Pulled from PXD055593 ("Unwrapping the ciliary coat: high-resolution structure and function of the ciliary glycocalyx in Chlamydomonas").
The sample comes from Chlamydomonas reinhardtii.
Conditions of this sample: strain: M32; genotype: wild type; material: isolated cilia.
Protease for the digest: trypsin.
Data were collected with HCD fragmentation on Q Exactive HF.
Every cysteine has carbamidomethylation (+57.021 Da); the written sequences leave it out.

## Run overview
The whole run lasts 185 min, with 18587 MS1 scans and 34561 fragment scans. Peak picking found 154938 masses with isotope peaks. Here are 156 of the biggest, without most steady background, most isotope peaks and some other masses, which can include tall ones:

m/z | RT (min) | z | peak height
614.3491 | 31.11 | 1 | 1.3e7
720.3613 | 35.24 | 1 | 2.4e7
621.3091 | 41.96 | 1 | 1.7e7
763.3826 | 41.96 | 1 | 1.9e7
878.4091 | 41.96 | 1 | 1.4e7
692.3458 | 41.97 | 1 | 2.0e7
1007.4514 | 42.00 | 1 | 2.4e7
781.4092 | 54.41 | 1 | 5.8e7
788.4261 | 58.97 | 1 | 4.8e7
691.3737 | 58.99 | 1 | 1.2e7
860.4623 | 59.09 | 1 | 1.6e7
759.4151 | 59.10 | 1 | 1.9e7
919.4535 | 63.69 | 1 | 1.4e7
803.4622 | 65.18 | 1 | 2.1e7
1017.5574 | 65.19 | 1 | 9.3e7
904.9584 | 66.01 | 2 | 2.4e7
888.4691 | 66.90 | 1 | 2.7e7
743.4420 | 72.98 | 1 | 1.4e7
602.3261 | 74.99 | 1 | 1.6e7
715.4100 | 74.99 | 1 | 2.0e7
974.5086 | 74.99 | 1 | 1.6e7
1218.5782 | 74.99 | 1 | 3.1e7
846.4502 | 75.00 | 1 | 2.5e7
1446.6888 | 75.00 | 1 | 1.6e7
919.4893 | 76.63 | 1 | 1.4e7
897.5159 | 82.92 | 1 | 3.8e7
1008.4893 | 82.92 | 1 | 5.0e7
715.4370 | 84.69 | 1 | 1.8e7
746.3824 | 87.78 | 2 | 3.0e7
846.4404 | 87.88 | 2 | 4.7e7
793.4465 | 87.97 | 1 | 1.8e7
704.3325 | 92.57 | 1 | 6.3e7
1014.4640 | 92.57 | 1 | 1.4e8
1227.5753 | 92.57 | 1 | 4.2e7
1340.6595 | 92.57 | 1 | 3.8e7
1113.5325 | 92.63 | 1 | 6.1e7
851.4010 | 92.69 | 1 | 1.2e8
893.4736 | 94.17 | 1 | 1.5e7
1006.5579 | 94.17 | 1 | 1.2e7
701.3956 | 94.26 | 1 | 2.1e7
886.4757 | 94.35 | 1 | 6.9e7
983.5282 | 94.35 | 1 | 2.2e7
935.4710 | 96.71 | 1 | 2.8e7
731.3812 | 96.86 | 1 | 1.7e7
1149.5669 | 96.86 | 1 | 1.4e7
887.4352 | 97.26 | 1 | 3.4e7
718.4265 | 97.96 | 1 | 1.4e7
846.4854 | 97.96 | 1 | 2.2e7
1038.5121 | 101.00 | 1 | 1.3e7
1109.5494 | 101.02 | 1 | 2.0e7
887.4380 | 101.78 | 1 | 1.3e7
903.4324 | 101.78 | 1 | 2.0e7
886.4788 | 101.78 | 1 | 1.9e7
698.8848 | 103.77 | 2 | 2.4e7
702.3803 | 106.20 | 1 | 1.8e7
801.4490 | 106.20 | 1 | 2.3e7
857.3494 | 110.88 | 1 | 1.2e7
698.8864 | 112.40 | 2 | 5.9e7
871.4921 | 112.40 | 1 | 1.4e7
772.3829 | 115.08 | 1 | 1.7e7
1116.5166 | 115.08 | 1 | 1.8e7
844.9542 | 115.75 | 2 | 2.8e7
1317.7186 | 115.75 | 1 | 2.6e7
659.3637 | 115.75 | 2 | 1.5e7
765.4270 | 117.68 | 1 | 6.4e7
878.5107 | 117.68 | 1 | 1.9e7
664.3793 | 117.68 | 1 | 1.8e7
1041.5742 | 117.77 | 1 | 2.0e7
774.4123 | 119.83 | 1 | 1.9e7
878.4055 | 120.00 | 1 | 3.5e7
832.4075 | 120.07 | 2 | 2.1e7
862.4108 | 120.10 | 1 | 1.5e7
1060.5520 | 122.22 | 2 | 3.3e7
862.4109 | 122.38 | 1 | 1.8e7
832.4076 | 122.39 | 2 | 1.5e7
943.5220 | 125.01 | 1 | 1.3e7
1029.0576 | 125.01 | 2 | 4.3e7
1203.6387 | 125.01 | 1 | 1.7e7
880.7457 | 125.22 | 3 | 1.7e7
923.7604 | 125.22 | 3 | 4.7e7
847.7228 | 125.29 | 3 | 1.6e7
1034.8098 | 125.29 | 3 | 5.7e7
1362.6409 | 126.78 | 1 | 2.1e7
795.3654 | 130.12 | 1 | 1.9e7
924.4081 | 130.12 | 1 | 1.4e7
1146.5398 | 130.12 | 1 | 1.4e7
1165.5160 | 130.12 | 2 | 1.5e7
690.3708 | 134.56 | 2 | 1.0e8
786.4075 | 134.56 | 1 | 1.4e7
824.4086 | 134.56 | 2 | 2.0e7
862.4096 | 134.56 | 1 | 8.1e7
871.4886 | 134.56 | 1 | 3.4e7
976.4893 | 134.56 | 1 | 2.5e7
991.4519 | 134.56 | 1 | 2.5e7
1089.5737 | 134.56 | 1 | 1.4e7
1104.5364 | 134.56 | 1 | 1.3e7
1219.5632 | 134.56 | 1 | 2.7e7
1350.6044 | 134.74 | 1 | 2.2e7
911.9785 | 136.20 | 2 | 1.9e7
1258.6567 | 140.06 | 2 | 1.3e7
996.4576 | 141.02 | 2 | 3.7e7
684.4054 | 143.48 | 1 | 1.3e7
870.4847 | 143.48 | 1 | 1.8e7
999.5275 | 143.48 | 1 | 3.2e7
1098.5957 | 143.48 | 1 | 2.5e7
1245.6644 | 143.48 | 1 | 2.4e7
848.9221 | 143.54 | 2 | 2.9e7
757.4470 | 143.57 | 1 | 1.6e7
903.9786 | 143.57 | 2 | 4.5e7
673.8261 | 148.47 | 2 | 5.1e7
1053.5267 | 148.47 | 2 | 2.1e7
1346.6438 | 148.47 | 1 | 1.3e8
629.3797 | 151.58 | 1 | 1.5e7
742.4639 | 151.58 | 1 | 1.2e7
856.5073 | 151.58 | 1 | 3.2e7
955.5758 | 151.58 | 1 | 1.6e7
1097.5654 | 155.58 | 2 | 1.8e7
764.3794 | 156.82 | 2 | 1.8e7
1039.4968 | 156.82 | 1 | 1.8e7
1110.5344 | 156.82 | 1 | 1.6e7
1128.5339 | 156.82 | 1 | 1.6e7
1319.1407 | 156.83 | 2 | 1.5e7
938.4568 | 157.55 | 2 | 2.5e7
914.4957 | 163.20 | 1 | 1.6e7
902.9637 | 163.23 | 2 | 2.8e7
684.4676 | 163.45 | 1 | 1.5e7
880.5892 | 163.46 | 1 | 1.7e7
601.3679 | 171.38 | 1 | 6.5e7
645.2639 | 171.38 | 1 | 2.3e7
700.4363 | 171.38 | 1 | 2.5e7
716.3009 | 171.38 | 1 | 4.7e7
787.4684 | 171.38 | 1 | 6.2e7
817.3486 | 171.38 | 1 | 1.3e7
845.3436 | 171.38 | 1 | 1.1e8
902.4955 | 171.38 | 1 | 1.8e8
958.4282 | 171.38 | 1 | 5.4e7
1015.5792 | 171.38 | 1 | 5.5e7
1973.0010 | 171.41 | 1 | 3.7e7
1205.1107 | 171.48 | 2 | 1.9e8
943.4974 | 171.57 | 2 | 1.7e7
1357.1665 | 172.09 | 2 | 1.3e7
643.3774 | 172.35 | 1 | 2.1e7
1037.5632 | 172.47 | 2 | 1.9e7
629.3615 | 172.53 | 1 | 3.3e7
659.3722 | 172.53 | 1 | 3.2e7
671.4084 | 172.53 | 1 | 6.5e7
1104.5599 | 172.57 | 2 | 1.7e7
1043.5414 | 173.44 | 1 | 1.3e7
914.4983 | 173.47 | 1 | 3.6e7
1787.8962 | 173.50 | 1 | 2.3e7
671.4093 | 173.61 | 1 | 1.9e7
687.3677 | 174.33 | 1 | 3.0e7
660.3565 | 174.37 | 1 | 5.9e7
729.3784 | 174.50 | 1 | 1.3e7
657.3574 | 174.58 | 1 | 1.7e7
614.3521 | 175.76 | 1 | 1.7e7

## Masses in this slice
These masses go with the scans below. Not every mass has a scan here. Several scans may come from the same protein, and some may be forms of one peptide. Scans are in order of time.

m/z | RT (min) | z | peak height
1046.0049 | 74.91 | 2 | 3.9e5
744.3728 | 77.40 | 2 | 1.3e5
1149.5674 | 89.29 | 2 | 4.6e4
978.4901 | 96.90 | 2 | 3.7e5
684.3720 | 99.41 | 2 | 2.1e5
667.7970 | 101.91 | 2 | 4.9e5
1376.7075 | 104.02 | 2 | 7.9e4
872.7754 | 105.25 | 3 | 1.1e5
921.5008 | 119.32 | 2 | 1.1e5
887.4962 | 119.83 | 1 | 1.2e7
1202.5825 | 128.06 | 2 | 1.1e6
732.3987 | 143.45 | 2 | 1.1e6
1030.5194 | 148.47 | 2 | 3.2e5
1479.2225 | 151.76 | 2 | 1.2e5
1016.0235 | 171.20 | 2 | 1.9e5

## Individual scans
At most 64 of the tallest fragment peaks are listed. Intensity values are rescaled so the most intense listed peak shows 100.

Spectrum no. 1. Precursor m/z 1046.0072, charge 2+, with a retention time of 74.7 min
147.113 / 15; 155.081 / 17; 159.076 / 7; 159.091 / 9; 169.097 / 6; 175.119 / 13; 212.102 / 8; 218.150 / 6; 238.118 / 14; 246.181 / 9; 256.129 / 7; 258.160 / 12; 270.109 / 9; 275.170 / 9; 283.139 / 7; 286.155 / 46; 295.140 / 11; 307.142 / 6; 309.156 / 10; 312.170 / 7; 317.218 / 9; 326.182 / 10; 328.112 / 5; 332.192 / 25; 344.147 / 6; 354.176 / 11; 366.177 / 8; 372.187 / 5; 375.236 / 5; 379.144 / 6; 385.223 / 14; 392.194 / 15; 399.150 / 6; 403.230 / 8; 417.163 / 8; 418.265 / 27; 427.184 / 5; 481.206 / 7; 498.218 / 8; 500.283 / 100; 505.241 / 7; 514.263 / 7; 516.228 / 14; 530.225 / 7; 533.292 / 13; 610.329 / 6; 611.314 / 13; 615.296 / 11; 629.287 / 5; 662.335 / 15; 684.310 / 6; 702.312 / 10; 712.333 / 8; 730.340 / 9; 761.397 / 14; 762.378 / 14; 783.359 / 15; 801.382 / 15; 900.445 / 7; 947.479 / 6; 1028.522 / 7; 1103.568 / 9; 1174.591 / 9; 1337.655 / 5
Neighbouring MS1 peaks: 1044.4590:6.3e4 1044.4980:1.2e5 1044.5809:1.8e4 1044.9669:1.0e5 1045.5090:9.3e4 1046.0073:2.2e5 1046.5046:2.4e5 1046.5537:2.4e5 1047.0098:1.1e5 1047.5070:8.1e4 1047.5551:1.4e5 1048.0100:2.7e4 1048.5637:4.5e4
Assignment: GTEGPGPGTYASSSTLQPAGGAK (good)
Protein: Uncharacterized protein (CHLRE_12g538050v5, A0A2K3D5A7)
Peak identities: 147.113 [y1+ +K], 218.150 [y2+ +A], 275.170 [y3+ +G], 332.192 [y4+ +G], 403.230 [y5+ +A], 500.283 [y6+ +P], 1103.568 [y12+], 159.076 [b2+ +GT], 611.314 [y7-NH3+], 270.109 [b3-H2O+], 481.206 [b6-H2O+], 212.102 [int(GPG)], 238.118 [int(PGT-H2O)], 256.129 [int(PGT)], 283.139 [int(PAGG)], 309.156 [int(GPGP)], 354.176 [int(QPAG)]

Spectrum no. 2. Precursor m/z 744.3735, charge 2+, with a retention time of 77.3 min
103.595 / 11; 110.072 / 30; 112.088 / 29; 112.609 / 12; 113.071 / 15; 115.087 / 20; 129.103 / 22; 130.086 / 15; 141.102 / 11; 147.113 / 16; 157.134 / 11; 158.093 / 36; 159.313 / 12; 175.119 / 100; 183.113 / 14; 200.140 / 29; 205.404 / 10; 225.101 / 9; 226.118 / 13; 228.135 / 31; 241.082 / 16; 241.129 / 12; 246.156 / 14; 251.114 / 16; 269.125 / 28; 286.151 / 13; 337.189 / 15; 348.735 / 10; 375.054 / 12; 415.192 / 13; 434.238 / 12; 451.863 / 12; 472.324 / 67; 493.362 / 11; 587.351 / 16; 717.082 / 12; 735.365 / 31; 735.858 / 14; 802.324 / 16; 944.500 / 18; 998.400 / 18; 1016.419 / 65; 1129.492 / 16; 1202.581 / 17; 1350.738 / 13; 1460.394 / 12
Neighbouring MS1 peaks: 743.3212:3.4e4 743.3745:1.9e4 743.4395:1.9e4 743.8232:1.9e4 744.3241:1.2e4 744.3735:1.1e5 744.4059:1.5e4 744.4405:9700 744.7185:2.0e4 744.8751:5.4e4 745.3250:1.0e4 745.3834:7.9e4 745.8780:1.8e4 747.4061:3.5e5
Assignment: EREEEEVDLIAR (firm)
Protein: Uncharacterized protein (CHLRE_13g567500v5, A0A2K3CZI3)
Peak identities: 175.119 [y1+ +R], 246.156 [y2+ +A], 472.324 [y4+ +LI], 587.351 [y5+ +D], 944.500 [y8+ +EEV], 1202.581 [y10+ +EE], 286.151 [b2+ +ER], 415.192 [b3+ +E], 802.324 [b6+ +EEE], 1016.419 [b8+ +VD], 1129.492 [b9+ +L], 158.093 [y1-NH3+], 269.125 [b2-NH3+], 998.400 [b8-H2O+], 735.365 [parent-H2O++], 735.858 [parent-NH3++], 112.088 [imm(R-NH3)]

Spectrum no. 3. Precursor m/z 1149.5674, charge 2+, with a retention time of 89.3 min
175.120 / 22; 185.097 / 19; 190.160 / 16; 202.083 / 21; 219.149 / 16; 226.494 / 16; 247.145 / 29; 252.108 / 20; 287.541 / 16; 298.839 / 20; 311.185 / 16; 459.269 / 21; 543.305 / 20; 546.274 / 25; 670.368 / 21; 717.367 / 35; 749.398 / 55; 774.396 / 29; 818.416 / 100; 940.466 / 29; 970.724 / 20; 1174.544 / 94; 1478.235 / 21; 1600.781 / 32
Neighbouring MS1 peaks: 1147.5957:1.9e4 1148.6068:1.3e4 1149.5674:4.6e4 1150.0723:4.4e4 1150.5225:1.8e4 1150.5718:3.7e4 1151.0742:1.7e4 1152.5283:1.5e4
Assignment: FVSNLHNQAIPSGDTPGPGAYR (good)
Protein: Uncharacterized protein (CHLRE_12g538050v5, A0A2K3D5A7)
Peak identities: 175.120 [y1+ +R], 717.367 [y7+], 818.416 [y8+ +T], 1174.544 [y12+], 1600.781 [y16+], 247.145 [b2+ +FV], 940.466 [b8+], 546.274 [y5-NH3+], 219.149 [a2+], 202.083 [int(SN)], 252.108 [int(HN)]

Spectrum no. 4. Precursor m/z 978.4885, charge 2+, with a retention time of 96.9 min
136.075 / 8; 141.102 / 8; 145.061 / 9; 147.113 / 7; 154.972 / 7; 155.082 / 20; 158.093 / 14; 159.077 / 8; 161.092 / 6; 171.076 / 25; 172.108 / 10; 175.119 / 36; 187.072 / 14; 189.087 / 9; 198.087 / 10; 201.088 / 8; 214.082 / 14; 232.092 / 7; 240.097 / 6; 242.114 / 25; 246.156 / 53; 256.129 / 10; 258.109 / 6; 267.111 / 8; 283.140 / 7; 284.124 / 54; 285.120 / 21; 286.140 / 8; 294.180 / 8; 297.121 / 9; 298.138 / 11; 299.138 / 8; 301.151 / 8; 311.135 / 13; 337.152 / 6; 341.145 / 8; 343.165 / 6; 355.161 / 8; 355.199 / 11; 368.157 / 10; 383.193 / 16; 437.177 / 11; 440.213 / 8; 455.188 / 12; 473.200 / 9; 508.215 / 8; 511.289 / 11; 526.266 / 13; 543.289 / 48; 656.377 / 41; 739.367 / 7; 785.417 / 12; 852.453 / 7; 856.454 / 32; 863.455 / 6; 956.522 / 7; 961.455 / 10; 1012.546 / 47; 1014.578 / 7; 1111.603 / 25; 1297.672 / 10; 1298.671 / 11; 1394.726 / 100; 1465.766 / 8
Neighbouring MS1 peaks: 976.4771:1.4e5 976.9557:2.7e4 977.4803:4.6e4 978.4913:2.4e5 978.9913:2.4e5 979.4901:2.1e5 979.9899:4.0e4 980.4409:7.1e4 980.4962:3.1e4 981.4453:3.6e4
Assignment: STASGSAPGEVGVAELPAEAR (firm)
Protein: Cilia- and flagella-associated protein 74 (CFAP74, D4P3R7)
Peak identities: 175.119 [y1+ +R], 246.156 [y2+ +A], 543.289 [y5+ +PAE], 656.377 [y6+ +L], 785.417 [y7+ +E], 856.454 [y8+ +A], 1012.546 [y10+ +GV], 1111.603 [y11+ +V], 1297.672 [y13+ +GE], 1394.726 [y14+ +P], 1465.766 [y15+ +A], 189.087 [b2+ +ST], 158.093 [y1-NH3+], 526.266 [y5-NH3+], 171.076 [b2-H2O+], 242.114 [b3-H2O+], 473.200 [b6-H2O+], 161.092 [a2+], 145.061 [int(SG)], 155.082 [int(PG)], 159.077 [int(AS)], 187.072 [int(GE)], 201.088 [int(AE)], 214.082 [int(SGS-H2O)], 232.092 [int(SGS)], 256.129 [int(SAP)], 284.124 [int(PGE)], 286.140 [int(GEV)], 298.138 [int(PAE)], 355.161 [int(APGE)], 383.193 [int(PGEV)], 440.213 [int(PGEVG)], 1298.671 [y13+ isotope]

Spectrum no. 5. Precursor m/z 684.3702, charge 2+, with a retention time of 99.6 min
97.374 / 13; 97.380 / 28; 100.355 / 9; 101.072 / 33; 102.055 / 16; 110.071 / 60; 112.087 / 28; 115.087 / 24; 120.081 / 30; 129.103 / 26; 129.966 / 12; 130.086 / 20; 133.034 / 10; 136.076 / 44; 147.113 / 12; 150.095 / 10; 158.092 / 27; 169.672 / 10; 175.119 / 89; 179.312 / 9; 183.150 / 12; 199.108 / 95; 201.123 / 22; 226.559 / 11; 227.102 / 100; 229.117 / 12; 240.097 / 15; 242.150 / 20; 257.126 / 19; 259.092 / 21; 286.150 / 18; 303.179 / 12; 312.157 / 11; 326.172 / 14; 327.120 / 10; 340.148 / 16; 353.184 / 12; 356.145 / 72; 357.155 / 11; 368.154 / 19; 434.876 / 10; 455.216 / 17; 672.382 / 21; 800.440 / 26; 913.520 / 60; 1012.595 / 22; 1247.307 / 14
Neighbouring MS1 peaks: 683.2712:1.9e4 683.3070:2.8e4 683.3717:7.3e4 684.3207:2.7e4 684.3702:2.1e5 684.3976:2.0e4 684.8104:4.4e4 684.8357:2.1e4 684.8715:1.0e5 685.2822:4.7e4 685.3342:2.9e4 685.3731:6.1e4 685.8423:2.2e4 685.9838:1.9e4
Assignment: PEEVLQQQLQR (firm)
Protein: Cilia- and flagella-associated protein 74 (CFAP74, D4P3R7)
Peak identities: 175.119 [y1+ +R], 303.179 [y2+ +Q], 672.382 [y5+ +QQL], 800.440 [y6+ +Q], 913.520 [y7+ +L], 1012.595 [y8+ +V], 227.102 [b2+ +PE], 356.145 [b3+ +E], 455.216 [b4+ +V], 158.092 [y1-NH3+], 286.150 [y2-NH3+], 199.108 [a2+], 201.123 [int(EV-CO)], 229.117 [int(EV)], 242.150 [int(LQ)], 257.126 [int(QQ)], 259.092 [int(EE)], 101.072 [imm(Q)], 102.055 [imm(E)], 112.087 [imm(R-NH3)]

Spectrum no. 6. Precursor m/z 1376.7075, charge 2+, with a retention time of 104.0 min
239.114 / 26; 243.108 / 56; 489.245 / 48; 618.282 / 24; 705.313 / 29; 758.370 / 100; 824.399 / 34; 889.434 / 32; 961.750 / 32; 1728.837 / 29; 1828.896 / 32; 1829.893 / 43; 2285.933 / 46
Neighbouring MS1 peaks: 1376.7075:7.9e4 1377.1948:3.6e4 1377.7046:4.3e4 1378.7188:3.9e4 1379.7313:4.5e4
Assignment: NQTLEHTVTQQQN(deam)QVLALSEANER (speculative) or NQTLEHTVTQQQNQVLALSEANER as its M+1 isotope (speculative) or NQTLEHTVTQ(deam)QQNQVLALSEANER (speculative) or NQTLEHTVTQQQNQ(deam)VLALSEANER (speculative)
Protein: Lebercilin domain-containing protein (CHLRE_14g612750v5, A0A2K3CXC7), if the peptide is right
Peak identities (top candidate): 489.245 [y4+], 618.282 [y5+ +E], 705.313 [y6+ +S], 889.434 [y8+ +AL], 1728.837 [y15+], 1829.893 [y16+ +T], 243.108 [b2+ +NQ], 239.114 [int(HT)]

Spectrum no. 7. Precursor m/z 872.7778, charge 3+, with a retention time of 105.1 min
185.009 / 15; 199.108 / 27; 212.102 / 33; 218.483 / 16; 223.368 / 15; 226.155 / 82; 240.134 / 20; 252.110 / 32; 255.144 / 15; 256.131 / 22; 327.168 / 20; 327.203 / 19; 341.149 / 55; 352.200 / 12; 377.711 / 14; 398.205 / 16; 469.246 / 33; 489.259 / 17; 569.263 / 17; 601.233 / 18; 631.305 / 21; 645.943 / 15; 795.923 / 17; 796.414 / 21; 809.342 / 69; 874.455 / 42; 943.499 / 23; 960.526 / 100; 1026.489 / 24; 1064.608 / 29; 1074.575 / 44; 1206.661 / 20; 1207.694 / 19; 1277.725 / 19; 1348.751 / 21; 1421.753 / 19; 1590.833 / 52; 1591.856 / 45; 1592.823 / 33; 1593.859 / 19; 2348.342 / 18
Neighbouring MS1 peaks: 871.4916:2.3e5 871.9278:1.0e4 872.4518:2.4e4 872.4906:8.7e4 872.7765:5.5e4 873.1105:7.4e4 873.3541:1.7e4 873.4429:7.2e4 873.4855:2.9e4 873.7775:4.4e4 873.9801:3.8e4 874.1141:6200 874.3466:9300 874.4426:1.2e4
Assignment: TPKPNEMEVPGPGAHNPNFGALSVR (tentative)
Protein: Uncharacterized protein (CHLRE_12g538050v5, A0A2K3D5A7), if the peptide is right
Peak identities: 960.526 [y9+], 1074.575 [y10+ +N], 1590.833 [y16+], 795.923 [y16++], 199.108 [b2+ +TP], 327.203 [b3+ +K], 1026.489 [b9+], 943.499 [y9-NH3+], 212.102 [int(GPG)], 341.149 [int(PNE)], 601.233 [int(PNEME)]

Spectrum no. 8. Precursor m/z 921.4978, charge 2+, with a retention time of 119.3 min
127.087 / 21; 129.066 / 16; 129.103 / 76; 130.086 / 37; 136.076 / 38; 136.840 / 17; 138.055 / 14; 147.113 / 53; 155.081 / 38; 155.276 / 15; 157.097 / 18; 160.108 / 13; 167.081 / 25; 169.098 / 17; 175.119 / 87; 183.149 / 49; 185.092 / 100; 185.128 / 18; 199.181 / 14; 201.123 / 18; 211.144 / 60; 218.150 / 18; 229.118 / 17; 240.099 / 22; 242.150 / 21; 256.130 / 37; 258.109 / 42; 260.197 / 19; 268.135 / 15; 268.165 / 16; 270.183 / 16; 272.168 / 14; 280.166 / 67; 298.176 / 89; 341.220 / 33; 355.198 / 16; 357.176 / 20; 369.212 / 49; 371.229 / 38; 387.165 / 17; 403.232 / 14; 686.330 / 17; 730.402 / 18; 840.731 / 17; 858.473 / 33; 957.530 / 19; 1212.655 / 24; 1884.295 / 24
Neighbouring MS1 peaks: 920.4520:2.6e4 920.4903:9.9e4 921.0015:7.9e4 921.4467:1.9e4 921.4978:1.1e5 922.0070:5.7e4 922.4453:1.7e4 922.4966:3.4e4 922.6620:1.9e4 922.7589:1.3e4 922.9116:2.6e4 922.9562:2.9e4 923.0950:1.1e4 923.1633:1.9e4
Assignment: LPSLAM(ox)GPTVGANVEQLK as its M+1 isotope (good)
Protein: Cilia- and flagella-associated protein 74 (CFAP74, D4P3R7)
Peak identities: 147.113 [y1+ +K], 260.197 [y2+ +L], 730.402 [y6+], 858.473 [y8+ +GA], 957.530 [y9+ +V], 1212.655 [y12+ +GPT], 211.144 [b2+ +LP], 298.176 [b3+ +S], 129.103 [y1-H2O+], 130.086 [y1-NH3+], 371.229 [y3-NH3+], 280.166 [b3-H2O+], 183.149 [a2+], 270.183 [a3+], 256.130 [int(GPT)], 355.198 [int(GPTV)], 357.176 [int(VEQ)], 369.212 [int(PSLA)]

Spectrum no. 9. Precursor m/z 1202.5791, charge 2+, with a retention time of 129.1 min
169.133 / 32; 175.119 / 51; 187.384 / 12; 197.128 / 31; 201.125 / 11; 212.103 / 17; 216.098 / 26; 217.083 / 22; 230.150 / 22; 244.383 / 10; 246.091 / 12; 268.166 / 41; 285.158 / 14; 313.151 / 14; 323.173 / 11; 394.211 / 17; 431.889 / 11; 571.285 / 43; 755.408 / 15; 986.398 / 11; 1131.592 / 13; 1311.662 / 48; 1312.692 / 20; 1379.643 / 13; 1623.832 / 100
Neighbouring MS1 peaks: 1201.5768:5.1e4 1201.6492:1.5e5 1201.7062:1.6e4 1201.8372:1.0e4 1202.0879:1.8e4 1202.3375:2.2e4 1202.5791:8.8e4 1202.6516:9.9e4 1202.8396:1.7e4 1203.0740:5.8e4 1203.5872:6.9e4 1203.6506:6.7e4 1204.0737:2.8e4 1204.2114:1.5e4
Assignment: TDFTNMAPNTPGPAAYALPSPDR (good)
Protein: Uncharacterized protein (CHLRE_12g538050v5, A0A2K3D5A7)
Peak identities: 175.119 [y1+ +R], 571.285 [y5+], 755.408 [y7+ +AL], 1311.662 [y13+], 1623.832 [y16+ +PNT], 217.083 [b2+ +TD], 212.103 [int(PN)], 216.098 [int(TN)], 246.091 [int(NM)], 313.151 [int(PNT)], 323.173 [int(PGPA)], 394.211 [int(PGPAA)]

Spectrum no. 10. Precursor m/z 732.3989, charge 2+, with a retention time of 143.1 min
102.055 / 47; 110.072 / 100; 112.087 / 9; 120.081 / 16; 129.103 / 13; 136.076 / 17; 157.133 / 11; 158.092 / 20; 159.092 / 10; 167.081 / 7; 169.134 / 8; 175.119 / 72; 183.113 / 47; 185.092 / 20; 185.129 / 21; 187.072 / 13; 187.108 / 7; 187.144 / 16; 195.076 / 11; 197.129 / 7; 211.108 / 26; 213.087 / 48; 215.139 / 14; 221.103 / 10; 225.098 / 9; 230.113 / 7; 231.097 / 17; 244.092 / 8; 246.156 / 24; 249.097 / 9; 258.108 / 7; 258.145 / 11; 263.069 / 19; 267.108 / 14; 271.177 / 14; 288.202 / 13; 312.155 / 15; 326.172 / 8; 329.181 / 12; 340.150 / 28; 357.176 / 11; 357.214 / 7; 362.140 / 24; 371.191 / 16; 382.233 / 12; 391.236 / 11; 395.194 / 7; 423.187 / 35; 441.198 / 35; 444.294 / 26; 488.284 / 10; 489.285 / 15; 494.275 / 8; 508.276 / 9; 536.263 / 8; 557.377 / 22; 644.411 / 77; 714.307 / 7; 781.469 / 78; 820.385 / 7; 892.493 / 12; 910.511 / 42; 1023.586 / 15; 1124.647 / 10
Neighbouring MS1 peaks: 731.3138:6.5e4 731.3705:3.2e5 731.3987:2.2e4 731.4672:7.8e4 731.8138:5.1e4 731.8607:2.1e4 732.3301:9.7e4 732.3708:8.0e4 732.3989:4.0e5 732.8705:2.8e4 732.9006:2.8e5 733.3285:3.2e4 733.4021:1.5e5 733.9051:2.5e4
Assignment: (pyro)-QVETLEHSLGVLR (firm)
Protein: Lebercilin domain-containing protein (CHLRE_14g612750v5, A0A2K3CXC7)
Peak identities: 175.119 [y1+ +R], 288.202 [y2+ +L], 444.294 [y4+ +GV], 557.377 [y5+ +L], 644.411 [y6+ +S], 781.469 [y7+ +H], 391.236 [y7++], 910.511 [y8+ +E], 1023.586 [y9+ +L], 1124.647 [y10+ +T], 211.108 [b2+ +(pyro)-QV], 340.150 [b3+ +E], 441.198 [b4+ +T], 820.385 [b7+ +LEH], 158.092 [y1-NH3+], 271.177 [y2-NH3+], 382.233 [y7-H2O++], 892.493 [y8-H2O+], 423.187 [b4-H2O+], 183.113 [a2+], 312.155 [a3+], 187.144 [int(TL-CO)], 197.129 [int(TL-H2O)], 213.087 [int(ET-H2O)], 215.139 [int(TL)], 225.098 [int(HS)], 231.097 [int(ET)], 249.097 [int(EH-H2O)], 258.145 [int(SLG)], 267.108 [int(EH)], 357.214 [int(SLGV)], 102.055 [imm(E)], 110.072 [imm(H)], 112.087 [imm(R-NH3)]

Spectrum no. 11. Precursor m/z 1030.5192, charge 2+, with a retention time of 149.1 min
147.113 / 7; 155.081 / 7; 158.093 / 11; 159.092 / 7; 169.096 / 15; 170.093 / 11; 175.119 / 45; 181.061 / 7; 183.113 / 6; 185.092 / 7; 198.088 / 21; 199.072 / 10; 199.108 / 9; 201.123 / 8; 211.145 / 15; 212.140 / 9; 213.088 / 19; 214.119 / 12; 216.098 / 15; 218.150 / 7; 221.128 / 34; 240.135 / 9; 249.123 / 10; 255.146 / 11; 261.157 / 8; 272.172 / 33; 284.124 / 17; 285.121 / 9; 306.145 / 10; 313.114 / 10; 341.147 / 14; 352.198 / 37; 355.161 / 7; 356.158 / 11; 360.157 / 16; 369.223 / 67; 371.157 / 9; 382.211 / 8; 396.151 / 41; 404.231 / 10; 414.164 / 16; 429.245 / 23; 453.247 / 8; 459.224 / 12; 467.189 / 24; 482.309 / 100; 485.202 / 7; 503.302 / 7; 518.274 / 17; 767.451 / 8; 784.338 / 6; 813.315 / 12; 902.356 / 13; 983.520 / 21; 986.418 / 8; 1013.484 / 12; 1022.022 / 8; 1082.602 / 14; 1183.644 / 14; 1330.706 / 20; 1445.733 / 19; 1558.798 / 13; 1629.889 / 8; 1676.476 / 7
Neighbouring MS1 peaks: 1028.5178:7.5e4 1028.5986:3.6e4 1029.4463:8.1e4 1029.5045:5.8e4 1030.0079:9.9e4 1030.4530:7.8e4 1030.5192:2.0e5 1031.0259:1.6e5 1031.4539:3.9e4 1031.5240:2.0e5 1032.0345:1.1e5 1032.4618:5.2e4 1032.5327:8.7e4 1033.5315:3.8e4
Assignment: QSGGTALDFTVSEVADLPPR (firm)
Protein: Lebercilin domain-containing protein (CHLRE_14g612750v5, A0A2K3CXC7)
Peak identities: 175.119 [y1+ +R], 272.172 [y2+ +P], 369.223 [y3+ +P], 482.309 [y4+ +L], 767.451 [y7+ +VAD], 983.520 [y9+ +SE], 1082.602 [y10+ +V], 1183.644 [y11+ +T], 1330.706 [y12+ +F], 1445.733 [y13+ +D], 1558.798 [y14+ +L], 216.098 [b2+ +QS], 158.093 [y1-NH3+], 255.146 [y2-NH3+], 352.198 [y3-NH3+], 198.088 [b2-H2O+], 199.072 [b2-NH3+], 313.114 [b4-NH3+], 414.164 [b5-NH3+], 485.202 [b6-NH3+], 1022.022 [parent-NH3++], 183.113 [int(TV-H2O)], 201.123 [int(TV)], 211.145 [int(LP)], 221.128 [int(FT-CO)], 249.123 [int(FT)]

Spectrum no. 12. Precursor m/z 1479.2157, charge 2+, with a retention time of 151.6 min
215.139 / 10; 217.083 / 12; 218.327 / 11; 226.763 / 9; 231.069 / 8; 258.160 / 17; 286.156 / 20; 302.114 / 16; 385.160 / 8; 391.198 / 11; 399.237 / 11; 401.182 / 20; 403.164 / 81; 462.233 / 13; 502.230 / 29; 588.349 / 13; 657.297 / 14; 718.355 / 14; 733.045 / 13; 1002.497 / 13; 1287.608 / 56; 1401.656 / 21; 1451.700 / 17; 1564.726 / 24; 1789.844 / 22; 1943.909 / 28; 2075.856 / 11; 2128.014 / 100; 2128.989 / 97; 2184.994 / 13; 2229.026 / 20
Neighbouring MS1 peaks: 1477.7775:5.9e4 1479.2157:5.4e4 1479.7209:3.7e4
Assignment: TDWVILTPSPGPGAYNPGMNAVQQASER as its M+1 isotope (firm)
Protein: Uncharacterized protein (CHLRE_12g538050v5, A0A2K3D5A7)
Peak identities: 391.198 [y3+ +SER], 462.233 [y4+ +A], 718.355 [y6+ +QQ], 1002.497 [y9+ +NAV], 1287.608 [y12+ +PGM], 1401.656 [y13+ +N], 1564.726 [y14+ +Y], 1789.844 [y17+ +PGA], 1943.909 [y19+ +PG], 2128.014 [y21+ +PS], 2229.026 [y22+ +T], 217.083 [b2+ +TD], 403.164 [b3+ +W], 502.230 [b4+ +V], 286.156 [y2-H2O+], 215.139 [int(LT)], 302.114 [int(DW)], 401.182 [int(DWV)]

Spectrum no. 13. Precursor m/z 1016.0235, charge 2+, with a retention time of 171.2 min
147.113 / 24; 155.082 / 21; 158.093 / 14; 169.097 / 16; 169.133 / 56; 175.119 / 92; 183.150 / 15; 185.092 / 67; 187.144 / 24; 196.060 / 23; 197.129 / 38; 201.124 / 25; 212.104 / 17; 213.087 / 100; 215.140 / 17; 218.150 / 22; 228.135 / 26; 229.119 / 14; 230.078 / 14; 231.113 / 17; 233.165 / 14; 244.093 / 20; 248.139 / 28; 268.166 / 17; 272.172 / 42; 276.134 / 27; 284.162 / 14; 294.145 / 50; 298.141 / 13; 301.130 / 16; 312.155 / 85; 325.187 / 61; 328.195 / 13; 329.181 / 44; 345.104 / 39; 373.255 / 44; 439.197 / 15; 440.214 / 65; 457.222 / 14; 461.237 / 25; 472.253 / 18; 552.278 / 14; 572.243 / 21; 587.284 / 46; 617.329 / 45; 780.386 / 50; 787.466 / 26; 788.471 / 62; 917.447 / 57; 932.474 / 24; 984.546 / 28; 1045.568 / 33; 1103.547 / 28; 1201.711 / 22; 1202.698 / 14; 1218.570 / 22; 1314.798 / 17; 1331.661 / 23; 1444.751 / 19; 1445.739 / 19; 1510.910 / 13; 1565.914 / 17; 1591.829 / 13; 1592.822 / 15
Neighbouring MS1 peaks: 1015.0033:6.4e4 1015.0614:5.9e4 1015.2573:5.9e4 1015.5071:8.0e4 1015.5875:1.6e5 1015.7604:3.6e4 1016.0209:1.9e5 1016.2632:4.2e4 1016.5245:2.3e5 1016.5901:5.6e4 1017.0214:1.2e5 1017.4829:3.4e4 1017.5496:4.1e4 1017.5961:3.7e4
Assignment: DPVQFIIDSVHYGVDQAK (firm)
Protein: EF-hand domain-containing protein (CHLRE_01g034550v5, A0A2K3E6Z0)
Peak identities: 147.113 [y1+ +K], 218.150 [y2+ +A], 461.237 [y4+ +DQ], 617.329 [y6+ +GV], 780.386 [y7+ +Y], 917.447 [y8+ +H], 1103.547 [y10+ +SV], 552.278 [y10++], 1218.570 [y11+ +D], 1331.661 [y12+ +I], 1444.751 [y13+ +I], 1591.829 [y14+ +F], 213.087 [b2+ +DP], 312.155 [b3+ +V], 440.214 [b4+ +Q], 587.284 [b5+ +F], 201.124 [y2-NH3+], 329.181 [y3-NH3+], 294.145 [b3-H2O+], 185.092 [a2+], 284.162 [a3+], 169.133 [int(PV-CO)], 197.129 [int(PV)], 228.135 [int(VQ)], 229.119 [int(ID)], 244.093 [int(DQ)], 248.139 [int(QF-CO)], 276.134 [int(QF)], 301.130 [int(HY)], 325.187 [int(PVQ)], 439.197 [int(DSVH)], 457.222 [int(VHYG)], 472.253 [int(PVQF)], 1592.822 [y14+ isotope]

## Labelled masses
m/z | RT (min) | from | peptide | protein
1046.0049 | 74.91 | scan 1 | GTEGPGPGTYASSSTLQPAGGAK | Uncharacterized protein (A0A2K3D5A7)
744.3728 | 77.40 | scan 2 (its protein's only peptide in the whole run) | EREEEEVDLIAR | Uncharacterized protein (A0A2K3CZI3) (rests on one peptide)
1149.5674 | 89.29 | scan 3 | FVSNLHNQAIPSGDTPGPGAYR | Uncharacterized protein (A0A2K3D5A7)
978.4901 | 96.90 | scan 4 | STASGSAPGEVGVAELPAEAR | CFAP74
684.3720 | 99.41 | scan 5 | PEEVLQQQLQR | CFAP74
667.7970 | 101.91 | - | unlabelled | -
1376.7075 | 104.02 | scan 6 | NQTLEHTVTQQQN(deam)QVLALSEANER (only a guess) | Lebercilin domain-containing protein (A0A2K3CXC7), if the peptide is right
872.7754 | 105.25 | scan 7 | TPKPNEMEVPGPGAHNPNFGALSVR (uncertain) | Uncharacterized protein (A0A2K3D5A7), if the peptide is right
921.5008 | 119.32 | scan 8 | LPSLAM(ox)GPTVGANVEQLK as its M+1 isotope | CFAP74
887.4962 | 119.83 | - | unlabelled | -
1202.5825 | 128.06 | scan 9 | TDFTNMAPNTPGPAAYALPSPDR | Uncharacterized protein (A0A2K3D5A7)
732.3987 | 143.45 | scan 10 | (pyro)-QVETLEHSLGVLR | Lebercilin domain-containing protein (A0A2K3CXC7)
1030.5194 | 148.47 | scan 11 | QSGGTALDFTVSEVADLPPR | Lebercilin domain-containing protein (A0A2K3CXC7)
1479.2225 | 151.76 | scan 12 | TDWVILTPSPGPGAYNPGMNAVQQASER as its M+1 isotope | Uncharacterized protein (A0A2K3D5A7)
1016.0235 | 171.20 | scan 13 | DPVQFIIDSVHYGVDQAK | EF-hand domain-containing protein (A0A2K3E6Z0)

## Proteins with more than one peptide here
- Scans 1, 3, 9 and 12: 4 peptides of Uncharacterized protein (CHLRE_12g538050v5, A0A2K3D5A7). These scans cover residues 23-50, 65-86, 278-300 and 347-369 of its 542 residues. Scan 7 may belong here too.
- Scans 4, 5 and 8: 3 peptides of Cilia- and flagella-associated protein 74 (CFAP74, D4P3R7). These scans cover residues 89-106, 475-485 and 1786-1806 of its 1940 residues.
- Scans 10 and 11: 2 peptides of Lebercilin domain-containing protein (CHLRE_14g612750v5, A0A2K3CXC7). These scans cover residues 106-125 and 201-213 of its 589 residues. Scan 6 may belong here too.